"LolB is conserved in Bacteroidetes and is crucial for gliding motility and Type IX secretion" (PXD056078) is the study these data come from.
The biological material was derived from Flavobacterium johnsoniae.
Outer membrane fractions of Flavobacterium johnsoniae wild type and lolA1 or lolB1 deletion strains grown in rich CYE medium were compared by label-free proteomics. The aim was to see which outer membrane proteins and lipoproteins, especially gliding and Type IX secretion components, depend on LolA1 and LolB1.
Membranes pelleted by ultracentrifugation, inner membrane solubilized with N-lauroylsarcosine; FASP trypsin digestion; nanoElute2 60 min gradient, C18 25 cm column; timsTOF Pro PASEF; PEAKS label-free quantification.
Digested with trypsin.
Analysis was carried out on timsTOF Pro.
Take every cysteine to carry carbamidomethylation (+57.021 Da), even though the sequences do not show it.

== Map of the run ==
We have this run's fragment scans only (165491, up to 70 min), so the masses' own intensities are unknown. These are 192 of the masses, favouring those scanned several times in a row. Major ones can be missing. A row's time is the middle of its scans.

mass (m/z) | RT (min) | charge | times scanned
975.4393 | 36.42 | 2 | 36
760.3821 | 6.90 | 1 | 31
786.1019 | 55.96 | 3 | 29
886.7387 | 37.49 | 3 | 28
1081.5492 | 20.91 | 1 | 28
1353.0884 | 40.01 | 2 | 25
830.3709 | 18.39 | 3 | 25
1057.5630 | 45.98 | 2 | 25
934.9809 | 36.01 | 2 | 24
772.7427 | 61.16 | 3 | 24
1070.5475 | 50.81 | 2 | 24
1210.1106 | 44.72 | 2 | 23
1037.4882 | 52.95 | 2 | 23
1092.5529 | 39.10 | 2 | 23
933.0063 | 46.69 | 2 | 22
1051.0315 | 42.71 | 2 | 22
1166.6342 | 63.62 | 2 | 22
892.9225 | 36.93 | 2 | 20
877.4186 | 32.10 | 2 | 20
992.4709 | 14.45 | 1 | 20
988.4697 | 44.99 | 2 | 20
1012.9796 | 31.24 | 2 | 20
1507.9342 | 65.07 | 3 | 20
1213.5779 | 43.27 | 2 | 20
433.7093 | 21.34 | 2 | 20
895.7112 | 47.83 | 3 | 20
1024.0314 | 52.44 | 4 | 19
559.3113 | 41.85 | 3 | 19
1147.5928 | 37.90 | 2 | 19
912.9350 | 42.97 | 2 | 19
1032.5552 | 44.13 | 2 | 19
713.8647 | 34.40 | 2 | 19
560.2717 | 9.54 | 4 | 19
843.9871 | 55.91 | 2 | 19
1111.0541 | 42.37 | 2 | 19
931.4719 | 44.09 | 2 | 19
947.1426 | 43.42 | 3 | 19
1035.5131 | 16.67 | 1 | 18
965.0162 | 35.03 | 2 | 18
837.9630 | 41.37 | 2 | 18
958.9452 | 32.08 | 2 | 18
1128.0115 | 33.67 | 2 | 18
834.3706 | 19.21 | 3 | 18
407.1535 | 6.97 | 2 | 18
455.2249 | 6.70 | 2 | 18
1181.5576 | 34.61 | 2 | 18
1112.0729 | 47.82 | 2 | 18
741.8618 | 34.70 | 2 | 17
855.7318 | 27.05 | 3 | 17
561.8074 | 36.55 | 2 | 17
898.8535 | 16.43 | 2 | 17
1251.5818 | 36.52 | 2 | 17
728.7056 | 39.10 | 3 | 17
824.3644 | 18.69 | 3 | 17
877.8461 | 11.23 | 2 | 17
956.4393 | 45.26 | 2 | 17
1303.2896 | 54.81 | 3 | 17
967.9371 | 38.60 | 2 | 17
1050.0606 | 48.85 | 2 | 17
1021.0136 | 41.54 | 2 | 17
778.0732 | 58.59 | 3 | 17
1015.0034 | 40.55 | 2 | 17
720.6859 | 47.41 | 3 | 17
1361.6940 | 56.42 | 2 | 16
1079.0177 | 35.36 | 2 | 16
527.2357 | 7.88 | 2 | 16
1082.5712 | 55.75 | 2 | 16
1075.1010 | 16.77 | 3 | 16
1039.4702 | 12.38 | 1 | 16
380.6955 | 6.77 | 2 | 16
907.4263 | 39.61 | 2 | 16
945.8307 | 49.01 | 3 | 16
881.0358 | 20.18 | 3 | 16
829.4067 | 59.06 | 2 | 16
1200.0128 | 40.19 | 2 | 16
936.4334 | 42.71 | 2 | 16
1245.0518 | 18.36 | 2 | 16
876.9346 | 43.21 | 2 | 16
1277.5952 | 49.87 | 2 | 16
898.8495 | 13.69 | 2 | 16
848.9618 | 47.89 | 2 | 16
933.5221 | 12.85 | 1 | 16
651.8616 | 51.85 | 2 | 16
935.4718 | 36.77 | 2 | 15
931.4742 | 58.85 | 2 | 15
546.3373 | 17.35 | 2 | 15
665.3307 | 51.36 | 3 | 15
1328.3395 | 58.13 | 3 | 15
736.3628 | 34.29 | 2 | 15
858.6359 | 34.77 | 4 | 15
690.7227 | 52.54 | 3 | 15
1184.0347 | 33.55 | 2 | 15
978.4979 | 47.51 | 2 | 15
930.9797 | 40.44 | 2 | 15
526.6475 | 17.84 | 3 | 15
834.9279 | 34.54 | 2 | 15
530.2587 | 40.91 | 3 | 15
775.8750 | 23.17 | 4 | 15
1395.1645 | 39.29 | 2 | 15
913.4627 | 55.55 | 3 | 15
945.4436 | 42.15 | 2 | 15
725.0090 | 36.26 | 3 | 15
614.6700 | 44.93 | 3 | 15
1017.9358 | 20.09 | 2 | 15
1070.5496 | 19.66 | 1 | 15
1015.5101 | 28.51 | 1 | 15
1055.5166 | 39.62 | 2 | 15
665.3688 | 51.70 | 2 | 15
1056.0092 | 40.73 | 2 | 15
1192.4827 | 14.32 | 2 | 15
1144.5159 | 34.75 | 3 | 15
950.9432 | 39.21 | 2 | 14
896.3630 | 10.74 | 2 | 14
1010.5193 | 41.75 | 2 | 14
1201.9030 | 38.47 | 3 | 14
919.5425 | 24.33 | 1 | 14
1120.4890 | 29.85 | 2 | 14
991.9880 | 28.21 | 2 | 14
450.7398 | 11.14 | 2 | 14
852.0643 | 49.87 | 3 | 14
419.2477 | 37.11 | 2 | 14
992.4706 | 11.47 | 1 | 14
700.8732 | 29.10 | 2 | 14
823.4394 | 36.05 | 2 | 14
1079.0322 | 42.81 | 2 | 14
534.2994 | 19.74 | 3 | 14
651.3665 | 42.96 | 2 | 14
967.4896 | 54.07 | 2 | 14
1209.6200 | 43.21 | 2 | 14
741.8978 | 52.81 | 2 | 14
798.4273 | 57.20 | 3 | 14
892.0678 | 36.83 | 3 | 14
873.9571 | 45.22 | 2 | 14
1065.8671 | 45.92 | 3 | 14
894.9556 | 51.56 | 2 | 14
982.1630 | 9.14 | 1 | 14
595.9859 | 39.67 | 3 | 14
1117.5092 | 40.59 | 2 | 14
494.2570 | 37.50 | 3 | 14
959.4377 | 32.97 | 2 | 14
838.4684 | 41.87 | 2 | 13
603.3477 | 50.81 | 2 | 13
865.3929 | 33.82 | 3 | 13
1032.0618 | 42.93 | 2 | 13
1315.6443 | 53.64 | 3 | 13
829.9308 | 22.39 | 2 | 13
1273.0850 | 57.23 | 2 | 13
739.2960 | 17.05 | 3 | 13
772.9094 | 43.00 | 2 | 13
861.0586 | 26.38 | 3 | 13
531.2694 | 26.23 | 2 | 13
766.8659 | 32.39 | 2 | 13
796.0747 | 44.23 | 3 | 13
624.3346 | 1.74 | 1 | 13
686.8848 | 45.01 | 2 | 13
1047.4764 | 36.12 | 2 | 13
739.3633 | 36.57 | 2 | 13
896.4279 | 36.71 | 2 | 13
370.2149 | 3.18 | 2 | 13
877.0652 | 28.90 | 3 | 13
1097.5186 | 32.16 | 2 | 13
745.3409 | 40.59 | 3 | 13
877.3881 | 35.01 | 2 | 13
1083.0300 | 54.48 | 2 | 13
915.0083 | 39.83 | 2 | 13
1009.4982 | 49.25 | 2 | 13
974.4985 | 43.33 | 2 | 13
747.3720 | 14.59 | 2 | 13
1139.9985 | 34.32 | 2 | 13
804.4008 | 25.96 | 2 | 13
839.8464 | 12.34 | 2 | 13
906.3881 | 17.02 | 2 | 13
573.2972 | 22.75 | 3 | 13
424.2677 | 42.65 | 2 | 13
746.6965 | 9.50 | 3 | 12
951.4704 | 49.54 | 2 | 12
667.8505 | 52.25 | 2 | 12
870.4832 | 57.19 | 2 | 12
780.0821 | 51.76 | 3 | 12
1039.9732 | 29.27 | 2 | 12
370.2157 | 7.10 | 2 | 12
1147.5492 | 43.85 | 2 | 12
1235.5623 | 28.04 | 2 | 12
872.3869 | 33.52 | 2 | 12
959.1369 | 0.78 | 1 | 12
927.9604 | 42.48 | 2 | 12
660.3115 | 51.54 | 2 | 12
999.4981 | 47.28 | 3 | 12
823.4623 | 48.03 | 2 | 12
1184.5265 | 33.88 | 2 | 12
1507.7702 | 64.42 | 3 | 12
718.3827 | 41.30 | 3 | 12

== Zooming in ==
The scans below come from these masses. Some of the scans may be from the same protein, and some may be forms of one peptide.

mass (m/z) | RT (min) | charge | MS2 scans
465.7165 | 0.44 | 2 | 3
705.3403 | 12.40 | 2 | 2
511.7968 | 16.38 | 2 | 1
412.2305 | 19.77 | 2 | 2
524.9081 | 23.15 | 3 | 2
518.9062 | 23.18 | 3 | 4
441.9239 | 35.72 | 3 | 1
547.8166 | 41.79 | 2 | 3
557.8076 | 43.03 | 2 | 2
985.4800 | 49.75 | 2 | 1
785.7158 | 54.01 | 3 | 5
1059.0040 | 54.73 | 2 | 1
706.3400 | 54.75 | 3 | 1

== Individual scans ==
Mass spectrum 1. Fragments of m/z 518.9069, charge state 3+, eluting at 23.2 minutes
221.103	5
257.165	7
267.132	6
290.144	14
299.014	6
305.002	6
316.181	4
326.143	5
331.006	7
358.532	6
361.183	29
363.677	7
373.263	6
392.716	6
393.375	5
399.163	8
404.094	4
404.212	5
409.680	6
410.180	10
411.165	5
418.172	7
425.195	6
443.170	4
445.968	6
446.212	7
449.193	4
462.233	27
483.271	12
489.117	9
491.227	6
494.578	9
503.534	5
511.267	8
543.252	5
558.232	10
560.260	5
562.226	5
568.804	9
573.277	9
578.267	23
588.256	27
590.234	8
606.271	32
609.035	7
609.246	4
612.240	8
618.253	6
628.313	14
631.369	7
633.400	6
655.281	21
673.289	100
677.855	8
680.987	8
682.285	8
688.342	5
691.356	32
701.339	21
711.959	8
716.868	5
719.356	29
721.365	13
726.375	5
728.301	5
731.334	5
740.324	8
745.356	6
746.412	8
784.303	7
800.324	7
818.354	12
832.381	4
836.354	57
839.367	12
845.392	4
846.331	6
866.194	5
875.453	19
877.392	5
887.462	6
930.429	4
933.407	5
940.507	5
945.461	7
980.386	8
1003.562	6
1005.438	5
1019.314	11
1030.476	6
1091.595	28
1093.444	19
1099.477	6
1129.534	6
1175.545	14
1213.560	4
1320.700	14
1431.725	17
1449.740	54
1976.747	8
Match: FGHTYLYD[-18.0106]GGTGER (outside chance, 35%)
Protein: DNA-directed RNA polymerase subunit beta (rpoB, A5FIJ3), if the peptide is right
Identified fragments: 673.289 y(7), 836.354 y(8), 691.356 a(6), 606.271 b(5), 719.356 b(6), 361.183 y(3), 588.256 b(5)-H2O, 462.233 y(4), 655.281 y(7)-H2O, 701.339 b(6)-H2O, 818.354 y(8)-H2O, 425.195 b(4)-H2O, 409.680 y(8)-H2O^2, 1213.560 y(11)

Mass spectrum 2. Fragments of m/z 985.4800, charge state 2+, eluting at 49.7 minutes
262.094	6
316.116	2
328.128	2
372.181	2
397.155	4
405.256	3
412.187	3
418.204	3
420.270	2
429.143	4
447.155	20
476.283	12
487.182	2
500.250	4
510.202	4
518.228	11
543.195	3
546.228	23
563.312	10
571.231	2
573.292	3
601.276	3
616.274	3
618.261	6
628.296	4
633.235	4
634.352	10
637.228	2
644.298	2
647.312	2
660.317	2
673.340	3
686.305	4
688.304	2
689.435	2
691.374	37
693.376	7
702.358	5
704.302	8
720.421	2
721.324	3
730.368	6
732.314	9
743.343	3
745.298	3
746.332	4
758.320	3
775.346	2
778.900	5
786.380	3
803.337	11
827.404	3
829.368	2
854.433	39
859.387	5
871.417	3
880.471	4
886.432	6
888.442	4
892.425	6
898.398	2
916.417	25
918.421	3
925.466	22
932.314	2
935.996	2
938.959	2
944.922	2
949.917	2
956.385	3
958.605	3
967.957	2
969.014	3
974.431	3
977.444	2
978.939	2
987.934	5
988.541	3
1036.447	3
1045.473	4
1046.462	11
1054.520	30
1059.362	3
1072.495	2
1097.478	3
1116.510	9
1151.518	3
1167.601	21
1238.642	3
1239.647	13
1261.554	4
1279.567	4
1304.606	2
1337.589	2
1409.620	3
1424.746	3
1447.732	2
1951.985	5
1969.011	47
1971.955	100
Match: GEMEVWALEAYGASSTLR (secure, 99%)
Protein: DNA-directed RNA polymerase subunit beta (rpoB, A5FIJ3)
Identified fragments: 854.433 y(8), 691.374 y(7), 1054.520 y(10), 916.417 b(8), 546.228 b(5), 925.466 y(9), 1167.601 y(11), 447.155 b(4), 476.283 y(4), 803.337 b(7), 518.228 a(5), 563.312 y(5), 634.352 y(6), 1116.510 b(10), 732.314 b(6), 892.425 y(16)^2, 500.250 int(WALE), 429.143 b(4)-H2O, 1045.473 b(9), 1279.567 b(11), 1261.554 b(11)-H2O, 1238.642 y(12), 898.398 b(8)-H2O, 775.346 a(7)

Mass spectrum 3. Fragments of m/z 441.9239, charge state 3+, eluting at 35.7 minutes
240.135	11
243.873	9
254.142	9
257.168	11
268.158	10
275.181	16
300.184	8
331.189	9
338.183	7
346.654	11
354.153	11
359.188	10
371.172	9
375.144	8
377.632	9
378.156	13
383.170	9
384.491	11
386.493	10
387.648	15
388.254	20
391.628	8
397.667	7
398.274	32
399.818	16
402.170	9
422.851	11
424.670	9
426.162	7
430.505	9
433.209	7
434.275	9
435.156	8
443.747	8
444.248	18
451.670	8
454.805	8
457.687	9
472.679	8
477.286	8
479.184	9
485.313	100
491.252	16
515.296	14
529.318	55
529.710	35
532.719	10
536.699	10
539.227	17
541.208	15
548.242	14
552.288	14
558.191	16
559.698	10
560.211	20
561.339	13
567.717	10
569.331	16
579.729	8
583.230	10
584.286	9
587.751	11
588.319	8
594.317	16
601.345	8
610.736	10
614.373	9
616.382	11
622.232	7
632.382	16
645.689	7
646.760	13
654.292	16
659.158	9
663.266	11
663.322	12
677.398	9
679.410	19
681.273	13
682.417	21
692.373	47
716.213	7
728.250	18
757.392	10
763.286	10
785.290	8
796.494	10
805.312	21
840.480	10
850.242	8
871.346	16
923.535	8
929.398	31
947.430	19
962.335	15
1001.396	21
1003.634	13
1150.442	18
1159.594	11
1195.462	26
Match: KAVVMYFPIQK (secure, 98%)
Protein: 2,3,4,5-tetrahydropyridine-2,6-dicarboxylate N-succinyltransferase (Fjoh_2524, A5FGW7)
Identified fragments: 485.313 y(4), 529.318 b(5), 692.373 b(6), 398.274 b(4), 388.254 y(3), 632.382 y(5), 338.183 b(6)-NH3^2

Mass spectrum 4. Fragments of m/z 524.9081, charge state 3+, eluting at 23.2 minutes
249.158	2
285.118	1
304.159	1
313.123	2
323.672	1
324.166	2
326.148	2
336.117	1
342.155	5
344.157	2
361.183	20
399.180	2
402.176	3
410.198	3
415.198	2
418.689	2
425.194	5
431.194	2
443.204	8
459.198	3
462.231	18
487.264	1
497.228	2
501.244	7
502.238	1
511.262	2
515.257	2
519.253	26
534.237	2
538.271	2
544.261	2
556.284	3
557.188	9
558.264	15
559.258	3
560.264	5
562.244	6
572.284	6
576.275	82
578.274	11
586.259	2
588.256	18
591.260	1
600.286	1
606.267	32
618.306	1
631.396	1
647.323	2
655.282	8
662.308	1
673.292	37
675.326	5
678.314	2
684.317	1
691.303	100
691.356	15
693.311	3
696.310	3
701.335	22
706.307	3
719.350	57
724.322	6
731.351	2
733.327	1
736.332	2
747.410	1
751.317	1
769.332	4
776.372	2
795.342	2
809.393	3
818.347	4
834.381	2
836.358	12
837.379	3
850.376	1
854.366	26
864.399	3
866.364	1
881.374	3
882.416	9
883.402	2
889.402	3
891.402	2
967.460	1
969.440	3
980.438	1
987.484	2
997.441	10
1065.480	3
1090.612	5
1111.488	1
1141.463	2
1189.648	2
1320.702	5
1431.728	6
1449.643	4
Match: FGHTYLYDGGTGER (secure, 99%)
Protein: DNA-directed RNA polymerase subunit beta (rpoB, A5FIJ3)
Identified fragments: 691.303 y(7), 576.275 y(6), 719.350 b(6), 673.292 y(7)-H2O, 606.267 b(5), 854.366 y(8), 519.253 y(5), 701.335 b(6)-H2O, 361.183 y(3), 588.256 b(5)-H2O, 462.231 y(4), 558.264 y(6)-H2O, 691.356 a(6), 836.358 y(8)-H2O, 578.274 a(5), 997.441 b(8), 882.416 b(7), 443.204 b(4), 501.244 y(5)-H2O, 342.155 b(3), 425.194 b(4)-H2O, 864.399 b(7)-H2O, 459.198 int(GHTY), 402.176 int(HTY), 344.157 y(3)-NH3, 967.460 y(9), 1111.488 b(10), 304.159 y(2), 336.117 int(YDG)

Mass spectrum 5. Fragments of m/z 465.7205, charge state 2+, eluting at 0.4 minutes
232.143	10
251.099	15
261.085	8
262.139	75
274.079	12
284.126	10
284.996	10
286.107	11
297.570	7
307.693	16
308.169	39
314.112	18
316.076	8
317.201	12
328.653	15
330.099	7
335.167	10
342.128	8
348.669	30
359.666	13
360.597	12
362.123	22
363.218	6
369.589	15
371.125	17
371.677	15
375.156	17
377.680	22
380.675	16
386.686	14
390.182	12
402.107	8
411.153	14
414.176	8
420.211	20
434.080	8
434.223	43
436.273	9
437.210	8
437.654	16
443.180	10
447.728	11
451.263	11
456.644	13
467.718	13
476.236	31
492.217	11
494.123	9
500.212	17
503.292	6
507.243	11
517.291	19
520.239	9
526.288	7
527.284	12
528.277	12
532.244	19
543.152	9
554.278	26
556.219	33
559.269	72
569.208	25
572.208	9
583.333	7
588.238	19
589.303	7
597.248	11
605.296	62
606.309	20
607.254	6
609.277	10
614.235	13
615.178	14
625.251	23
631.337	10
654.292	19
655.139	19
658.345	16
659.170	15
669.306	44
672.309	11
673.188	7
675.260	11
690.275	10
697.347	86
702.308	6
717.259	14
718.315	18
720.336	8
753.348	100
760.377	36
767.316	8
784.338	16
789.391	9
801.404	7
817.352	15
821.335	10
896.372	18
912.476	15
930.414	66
Match: LGHM[+15.9949]VDDK (probable, 90%)
Protein: DNA-directed RNA polymerase subunit beta (rpoB, A5FIJ3)
Identified fragments: 262.139 y(2), 669.306 b(6), 308.169 b(3), 476.236 y(4), 348.669 y(6)-CH4SO^2, 554.278 b(5), 784.338 b(7), 380.675 y(6)^2, 817.352 y(7), 720.336 b(7)-CH4SO

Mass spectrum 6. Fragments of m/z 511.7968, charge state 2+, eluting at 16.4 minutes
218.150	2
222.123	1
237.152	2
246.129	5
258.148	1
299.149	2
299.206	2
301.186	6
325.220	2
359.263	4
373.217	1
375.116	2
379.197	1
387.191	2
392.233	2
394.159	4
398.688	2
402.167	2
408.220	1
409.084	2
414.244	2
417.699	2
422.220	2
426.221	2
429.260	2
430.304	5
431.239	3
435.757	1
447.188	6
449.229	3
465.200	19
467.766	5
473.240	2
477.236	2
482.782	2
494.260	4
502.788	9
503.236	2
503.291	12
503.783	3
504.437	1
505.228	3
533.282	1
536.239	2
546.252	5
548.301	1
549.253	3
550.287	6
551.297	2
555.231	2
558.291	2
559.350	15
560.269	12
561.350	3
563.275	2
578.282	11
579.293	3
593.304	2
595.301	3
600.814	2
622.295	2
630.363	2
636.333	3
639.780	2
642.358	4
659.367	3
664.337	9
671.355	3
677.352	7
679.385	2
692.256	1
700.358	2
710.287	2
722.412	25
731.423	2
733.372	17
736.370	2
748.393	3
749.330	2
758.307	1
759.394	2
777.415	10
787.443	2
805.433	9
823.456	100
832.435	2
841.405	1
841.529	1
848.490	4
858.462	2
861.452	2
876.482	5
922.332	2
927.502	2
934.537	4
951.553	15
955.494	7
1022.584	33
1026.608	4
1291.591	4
Match: AKTYEAIVK (secure, 99%)
Protein: DNA-directed RNA polymerase subunit beta (rpoB, A5FIJ3)
Identified fragments: 823.456 y(7), 1022.584 precursor, 722.412 y(6), 465.200 int(TYEA), 951.553 y(8), 559.350 y(5), 503.291 precursor-NH3^2, 777.415 b(7), 502.788 precursor-H2O^2, 664.337 b(6), 805.433 y(7)-H2O, 301.186 b(3), 430.304 y(4), 467.766 y(8)-NH3^2, 876.482 b(8), 359.263 y(3), 934.537 y(8)-NH3, 394.159 int(TYE), 848.490 a(8), 636.333 a(6), 593.304 b(5), 759.394 b(7)-H2O, 858.462 b(8)-H2O, 477.236 int(YEAI)

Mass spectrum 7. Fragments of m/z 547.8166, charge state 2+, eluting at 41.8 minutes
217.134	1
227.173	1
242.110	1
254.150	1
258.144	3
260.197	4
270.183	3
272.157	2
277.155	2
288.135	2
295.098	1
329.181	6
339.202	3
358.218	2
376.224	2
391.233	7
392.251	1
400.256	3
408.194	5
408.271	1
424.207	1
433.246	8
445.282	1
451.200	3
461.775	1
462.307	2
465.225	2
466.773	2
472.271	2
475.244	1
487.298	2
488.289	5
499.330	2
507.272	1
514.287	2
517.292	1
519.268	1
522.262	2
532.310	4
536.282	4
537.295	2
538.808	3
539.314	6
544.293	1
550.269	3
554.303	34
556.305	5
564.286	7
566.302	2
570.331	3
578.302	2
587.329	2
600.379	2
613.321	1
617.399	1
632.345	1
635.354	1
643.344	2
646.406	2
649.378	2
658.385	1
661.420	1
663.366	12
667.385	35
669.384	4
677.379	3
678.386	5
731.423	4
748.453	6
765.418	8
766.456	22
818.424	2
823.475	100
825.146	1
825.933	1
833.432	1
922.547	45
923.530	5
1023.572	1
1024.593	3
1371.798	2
Match: ATVGVIYMLK (secure, 99%)
Protein: DNA-directed RNA polymerase subunit beta (rpoB, A5FIJ3)
Identified fragments: 823.475 y(7), 922.547 y(8), 667.385 y(5), 554.303 y(4), 766.456 y(6), 433.246 int(GVIY), 391.233 y(3), 329.181 b(4), 539.314 precursor-NH3^2, 408.194 int(IYM), 260.197 y(2), 538.808 precursor-H2O^2, 258.144 int(TVG), 270.183 int(GVI), 376.224 int(VIY), 277.155 int(IY), 272.157 b(3), 254.150 b(3)-H2O, 1023.572 y(9), 461.775 y(8)^2

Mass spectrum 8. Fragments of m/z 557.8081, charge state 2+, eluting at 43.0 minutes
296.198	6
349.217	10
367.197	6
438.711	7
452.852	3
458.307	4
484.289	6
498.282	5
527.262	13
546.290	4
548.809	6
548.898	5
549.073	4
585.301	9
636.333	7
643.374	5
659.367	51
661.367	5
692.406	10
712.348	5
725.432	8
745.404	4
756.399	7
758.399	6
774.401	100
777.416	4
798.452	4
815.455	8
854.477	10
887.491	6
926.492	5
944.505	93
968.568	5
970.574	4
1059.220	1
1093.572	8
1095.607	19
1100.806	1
Match: GLGLDLRLEE (secure, 99%)
Protein: DNA-directed RNA polymerase subunit beta (rpoB, A5FIJ3)
Identified fragments: 774.401 y(6), 944.505 y(8), 659.367 y(5), 725.432 b(7), 756.399 y(6)-H2O, 887.491 y(7), 548.809 precursor-H2O^2, 484.289 b(9)^2, 926.492 y(8)-H2O, 546.290 y(4)

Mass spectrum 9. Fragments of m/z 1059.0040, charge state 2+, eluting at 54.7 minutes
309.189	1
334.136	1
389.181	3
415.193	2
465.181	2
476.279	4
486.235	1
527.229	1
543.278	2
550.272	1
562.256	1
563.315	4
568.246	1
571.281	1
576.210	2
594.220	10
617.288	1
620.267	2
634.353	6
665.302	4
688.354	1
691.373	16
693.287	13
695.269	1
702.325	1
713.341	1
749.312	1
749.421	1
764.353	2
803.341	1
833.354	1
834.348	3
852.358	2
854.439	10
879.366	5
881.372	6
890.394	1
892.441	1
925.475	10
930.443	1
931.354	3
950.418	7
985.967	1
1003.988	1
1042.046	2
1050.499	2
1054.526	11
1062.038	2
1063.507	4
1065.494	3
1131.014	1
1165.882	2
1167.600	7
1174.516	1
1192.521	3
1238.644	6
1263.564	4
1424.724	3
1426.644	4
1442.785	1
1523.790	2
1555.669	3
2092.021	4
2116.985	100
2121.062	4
Relative to scan 2, the neutral mass is about 147.05 Da heavier. Shared peaks include that scan's y(6), y(7), y(8), y(9), y(10), y(11), y(12) and y(16)^2. Shifted by that mass: that scan's b(5) to 693.287 (b(6) here), b(6) to 879.366 (b(7) here), b(9) to 1192.521 (b(10) here), b(10) to 1263.564 (b(11) here), b(11) to 1426.644 (b(12) here).
Match: FGEMEVWALEAYGASSTLR (secure, 99%)
Protein: DNA-directed RNA polymerase subunit beta (rpoB, A5FIJ3)
Identified fragments: 691.373 y(7), 693.287 b(6), 1054.526 y(10), 854.439 y(8), 594.220 b(5), 925.475 y(9), 950.418 b(8), 1167.600 y(11), 1238.644 y(12), 634.353 y(6), 879.366 b(7), 1263.564 b(11), 1426.644 b(12), 563.315 y(5), 476.279 y(4), 1063.507 b(9), 665.302 a(6), 1192.521 b(10), 1424.724 y(13), 1523.790 y(14), 465.181 b(4), 576.210 b(5)-H2O, 1050.499 precursor-NH3^2, 334.136 b(3), 892.441 y(16)^2, 486.235 int(EVWA), 1174.516 b(10)-H2O

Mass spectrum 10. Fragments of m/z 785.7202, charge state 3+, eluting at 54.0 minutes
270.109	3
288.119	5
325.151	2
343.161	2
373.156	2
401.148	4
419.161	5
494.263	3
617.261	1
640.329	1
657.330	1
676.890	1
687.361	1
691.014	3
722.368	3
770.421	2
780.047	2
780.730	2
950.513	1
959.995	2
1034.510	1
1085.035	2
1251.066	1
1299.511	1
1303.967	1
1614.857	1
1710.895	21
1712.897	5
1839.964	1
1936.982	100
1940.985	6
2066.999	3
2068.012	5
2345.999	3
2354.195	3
Match: GETMPEPGLPESFNVLMHELK (probable, 90%)
Protein: DNA-directed RNA polymerase subunit beta (rpoB, A5FIJ3)
Identified fragments: 1936.982 y(17), 1710.895 y(15), 2068.012 y(18), 288.119 b(3), 419.161 b(4), 401.148 b(4)-H2O, 722.368 y(12)^2, 270.109 b(3)-H2O, 494.263 int(PEPGL), 1085.035 y(19)^2, 780.047 precursor-NH3^3, 959.995 y(17)-H2O^2, 770.421 y(6), 657.330 y(5), 1839.964 y(16), 1034.510 y(18)^2

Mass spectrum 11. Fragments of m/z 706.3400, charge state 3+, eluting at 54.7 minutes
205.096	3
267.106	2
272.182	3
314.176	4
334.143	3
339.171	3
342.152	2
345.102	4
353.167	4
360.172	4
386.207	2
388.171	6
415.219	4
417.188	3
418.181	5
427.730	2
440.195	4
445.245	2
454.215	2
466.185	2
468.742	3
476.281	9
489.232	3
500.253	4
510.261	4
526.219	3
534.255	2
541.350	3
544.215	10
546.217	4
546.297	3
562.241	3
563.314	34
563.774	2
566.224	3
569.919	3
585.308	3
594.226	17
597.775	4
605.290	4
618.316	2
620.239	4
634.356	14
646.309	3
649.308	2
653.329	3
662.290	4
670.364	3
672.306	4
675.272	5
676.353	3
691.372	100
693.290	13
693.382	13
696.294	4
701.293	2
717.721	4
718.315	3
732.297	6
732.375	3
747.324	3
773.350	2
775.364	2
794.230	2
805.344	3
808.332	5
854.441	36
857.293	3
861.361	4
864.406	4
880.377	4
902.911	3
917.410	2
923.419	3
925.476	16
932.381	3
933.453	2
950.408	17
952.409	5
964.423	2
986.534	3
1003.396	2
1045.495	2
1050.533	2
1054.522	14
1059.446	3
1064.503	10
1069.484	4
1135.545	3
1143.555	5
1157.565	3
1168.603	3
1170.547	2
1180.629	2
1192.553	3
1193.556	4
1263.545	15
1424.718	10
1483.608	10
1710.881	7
Same neutral mass as scan 9, at another charge and at about the same time. Shared peaks include scan 9's y(4), y(5), y(6), y(7), y(8), y(9), y(10) and y(13).
Match: FGEMEVWALEAYGASSTLR (secure, 99%)
Protein: DNA-directed RNA polymerase subunit beta (rpoB, A5FIJ3)
Identified fragments: 691.372 y(7), 854.441 y(8), 563.314 y(5), 594.226 b(5), 950.408 b(8), 925.476 y(9), 634.356 y(6), 1054.522 y(10), 693.290 b(6), 1424.718 y(13), 476.281 y(4), 675.272 b(6)-H2O, 861.361 b(7)-H2O, 1193.556 b(10) isotope, 500.253 int(WALE), 334.143 b(3), 932.381 b(8)-H2O, 1192.553 b(10), 205.096 b(2), 546.297 y(5)-NH3, 1045.495 b(9)-H2O, 427.730 y(8)^2

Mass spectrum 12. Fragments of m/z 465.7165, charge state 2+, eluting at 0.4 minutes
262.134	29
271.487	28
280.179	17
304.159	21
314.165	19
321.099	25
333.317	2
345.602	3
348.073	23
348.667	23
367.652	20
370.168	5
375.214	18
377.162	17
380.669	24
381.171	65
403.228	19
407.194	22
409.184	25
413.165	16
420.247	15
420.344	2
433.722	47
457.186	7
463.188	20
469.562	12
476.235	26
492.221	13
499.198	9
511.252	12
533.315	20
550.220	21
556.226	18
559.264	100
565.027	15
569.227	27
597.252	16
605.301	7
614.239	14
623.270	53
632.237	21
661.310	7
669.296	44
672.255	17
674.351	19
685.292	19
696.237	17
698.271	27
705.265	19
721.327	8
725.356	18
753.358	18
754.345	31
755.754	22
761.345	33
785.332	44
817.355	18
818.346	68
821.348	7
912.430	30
Same precursor as scan 5 and at about the same time. Recurring here: scan 5's b(6), y(4), y(6)^2 and y(7).
Match: LGHM[+15.9949]VDDK (probable, 90%)
Protein: DNA-directed RNA polymerase subunit beta (rpoB, A5FIJ3)
Identified fragments: 623.270 y(5), 433.722 precursor-CH4SO^2, 669.296 b(6), 476.235 y(4), 409.184 y(7)^2, 380.669 y(6)^2, 348.667 y(6)-CH4SO^2, 817.355 y(7), 280.179 a(3), 377.162 y(3), 605.301 b(6)-CH4SO

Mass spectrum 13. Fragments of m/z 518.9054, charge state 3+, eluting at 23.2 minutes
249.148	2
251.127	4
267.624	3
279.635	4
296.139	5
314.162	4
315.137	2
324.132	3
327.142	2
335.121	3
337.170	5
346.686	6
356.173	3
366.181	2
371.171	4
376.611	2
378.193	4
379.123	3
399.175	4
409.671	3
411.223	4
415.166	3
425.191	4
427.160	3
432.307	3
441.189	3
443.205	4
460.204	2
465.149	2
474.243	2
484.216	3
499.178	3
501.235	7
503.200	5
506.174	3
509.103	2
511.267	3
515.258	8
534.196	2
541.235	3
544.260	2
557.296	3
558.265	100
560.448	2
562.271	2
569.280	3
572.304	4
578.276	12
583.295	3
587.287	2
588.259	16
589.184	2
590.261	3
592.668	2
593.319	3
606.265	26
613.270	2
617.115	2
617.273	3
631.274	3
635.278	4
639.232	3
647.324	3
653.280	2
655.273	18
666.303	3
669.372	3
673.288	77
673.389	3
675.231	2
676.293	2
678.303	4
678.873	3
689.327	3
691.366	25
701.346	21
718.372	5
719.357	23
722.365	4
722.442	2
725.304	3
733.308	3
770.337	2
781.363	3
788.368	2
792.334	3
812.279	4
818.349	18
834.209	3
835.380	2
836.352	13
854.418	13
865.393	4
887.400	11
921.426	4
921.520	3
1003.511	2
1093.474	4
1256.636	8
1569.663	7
Against scan 4, the neutral mass is about 18.01 Da lighter. Shared peaks include scan 4's b(4), b(5) and b(6). Shifted by that mass: that scan's y(5) to 501.235, y(6) to 558.265, y(7) to 673.288, y(8) to 836.352.
Match: FGHTYLYDGGTGE[-18.0106]R (uncertain, 50%); or FGHTYLYDGGT[-18.0106]GER (outside chance, 35%)
The peaks do not settle the modification site.
Protein: DNA-directed RNA polymerase subunit beta (rpoB, A5FIJ3)
Identified fragments for the leading candidate: 558.265 y(6), 673.288 y(7), 606.265 b(5), 719.357 b(6), 701.346 b(6)-H2O, 818.349 y(8)-H2O, 655.273 y(7)-H2O, 588.259 b(5)-H2O, 836.352 y(8), 578.276 a(5), 515.258 int(HTYL), 501.235 y(5), 443.205 b(4), 1093.474 b(10)-H2O, 425.191 b(4)-H2O, 251.127 y(5)^2, 279.635 y(6)^2, 635.278 b(12)^2, 314.162 a(3), 409.671 y(8)-H2O^2, 484.216 y(5)-NH3, 541.235 y(6)-NH3

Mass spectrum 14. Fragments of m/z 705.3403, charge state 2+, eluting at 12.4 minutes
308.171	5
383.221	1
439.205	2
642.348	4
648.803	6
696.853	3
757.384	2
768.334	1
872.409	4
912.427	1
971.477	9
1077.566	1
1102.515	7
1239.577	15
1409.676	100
Match: LGHMVDDKMHAR (secure, 99%)
Protein: DNA-directed RNA polymerase subunit beta (rpoB, A5FIJ3)
Identified fragments: 1409.676 precursor, 1239.577 y(10), 971.477 y(8), 1102.515 y(9), 648.803 y(11)^2, 308.171 b(3), 642.348 y(5), 872.409 y(7), 439.205 b(4), 757.384 y(6), 768.334 b(7), 383.221 y(3)

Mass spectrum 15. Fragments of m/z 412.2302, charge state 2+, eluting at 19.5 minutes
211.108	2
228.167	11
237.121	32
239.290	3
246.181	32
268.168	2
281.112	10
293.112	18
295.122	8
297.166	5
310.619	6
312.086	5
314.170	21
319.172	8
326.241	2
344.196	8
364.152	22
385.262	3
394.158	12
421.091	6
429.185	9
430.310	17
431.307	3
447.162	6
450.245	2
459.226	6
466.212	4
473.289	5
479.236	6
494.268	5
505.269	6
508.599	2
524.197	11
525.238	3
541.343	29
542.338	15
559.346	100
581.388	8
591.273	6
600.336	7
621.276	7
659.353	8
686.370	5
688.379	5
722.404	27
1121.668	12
Compared with scan 6, this peptide measures about 199.13 Da lighter. The peaks in common include scan 6's y(4), y(5) and y(6).
Match: TYEAIVK (probable, 95%)
Protein: DNA-directed RNA polymerase subunit beta (rpoB, A5FIJ3)
Identified fragments: 559.346 y(5), 246.181 y(2), 237.121 a(2), 541.343 y(5)-H2O, 722.404 y(6), 364.152 int(YEA), 314.170 int(EAI), 293.112 int(YE), 430.310 y(4), 394.158 b(3), 659.353 b(6)-H2O

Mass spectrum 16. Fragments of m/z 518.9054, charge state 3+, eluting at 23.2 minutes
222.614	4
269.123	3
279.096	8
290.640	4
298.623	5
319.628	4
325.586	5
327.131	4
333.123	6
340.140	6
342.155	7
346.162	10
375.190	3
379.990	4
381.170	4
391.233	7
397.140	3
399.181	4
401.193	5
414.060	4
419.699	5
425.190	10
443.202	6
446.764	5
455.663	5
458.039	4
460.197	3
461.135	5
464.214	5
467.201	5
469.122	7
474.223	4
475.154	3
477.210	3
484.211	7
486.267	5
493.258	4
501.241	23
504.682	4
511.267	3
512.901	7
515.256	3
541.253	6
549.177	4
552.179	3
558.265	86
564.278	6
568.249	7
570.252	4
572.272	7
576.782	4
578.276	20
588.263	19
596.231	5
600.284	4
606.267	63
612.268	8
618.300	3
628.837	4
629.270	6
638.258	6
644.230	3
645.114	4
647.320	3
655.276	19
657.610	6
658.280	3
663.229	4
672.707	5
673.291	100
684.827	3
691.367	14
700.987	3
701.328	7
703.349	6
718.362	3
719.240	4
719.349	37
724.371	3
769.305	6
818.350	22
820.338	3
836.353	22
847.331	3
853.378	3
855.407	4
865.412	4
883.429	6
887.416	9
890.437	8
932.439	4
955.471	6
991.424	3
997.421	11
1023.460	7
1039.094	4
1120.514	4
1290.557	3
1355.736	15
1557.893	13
Relative to scan 4, the neutral mass is about 18.01 Da lighter. Recurring here: scan 4's b(3), b(4), b(5) and b(6). Moved by the same mass: that scan's y(5) to 501.241, y(6) to 558.265, y(7) to 673.291, y(8) to 836.353.
Match: FGHTYLYDGGTGE[-18.0106]R (uncertain, 50%); or FGHTYLYDGGT[-18.0106]GER (outside chance, 35%)
The peaks do not settle the modification site.
Protein: DNA-directed RNA polymerase subunit beta (rpoB, A5FIJ3)
Identified fragments for the leading candidate: 673.291 y(7), 558.265 y(6), 606.267 b(5), 719.349 b(6), 501.241 y(5), 836.353 y(8), 818.350 y(8)-H2O, 578.276 a(5), 588.263 b(5)-H2O, 655.276 y(7)-H2O, 425.190 b(4)-H2O, 279.096 int(YD), 484.211 y(5)-NH3, 342.155 b(3), 512.901 precursor-H2O^3, 443.202 b(4), 222.614 y(4)^2, 327.131 int(GTGE[-18.0106]), 269.123 y(2)-NH3

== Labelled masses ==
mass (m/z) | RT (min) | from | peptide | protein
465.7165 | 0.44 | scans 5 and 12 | LGHM[+15.9949]VDDK | rpoB
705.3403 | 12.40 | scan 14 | LGHMVDDKMHAR | rpoB
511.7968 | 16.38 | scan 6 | AKTYEAIVK | rpoB
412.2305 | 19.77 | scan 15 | TYEAIVK | rpoB
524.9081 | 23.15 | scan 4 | FGHTYLYDGGTGER | rpoB
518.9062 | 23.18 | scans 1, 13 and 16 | FGHTYLYDGGTGE[-18.0106]R (site uncertain) | rpoB
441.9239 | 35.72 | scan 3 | KAVVMYFPIQK | 2,3,4,5-tetrahydropyridine-2,6-dicarboxylate N-succinyltransferase (A5FGW7)
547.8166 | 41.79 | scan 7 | ATVGVIYMLK | rpoB
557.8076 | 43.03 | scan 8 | GLGLDLRLEE | rpoB
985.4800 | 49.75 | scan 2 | GEMEVWALEAYGASSTLR | rpoB
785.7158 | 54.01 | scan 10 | GETMPEPGLPESFNVLMHELK | rpoB
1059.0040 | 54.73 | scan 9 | FGEMEVWALEAYGASSTLR | rpoB
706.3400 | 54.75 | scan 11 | FGEMEVWALEAYGASSTLR | rpoB

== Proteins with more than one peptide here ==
- Scans 2, 4, 5, 6, 7, 8, 9, 10, 11, 12, 13, 14, 15 and 16: 10 peptides of DNA-directed RNA polymerase subunit beta (rpoB, A5FIJ3). These scans cover residues 1136-1149, 1154-1175, 1199-1217 and 1231-1270 of its 1270 residues. Scan 1 may belong here too.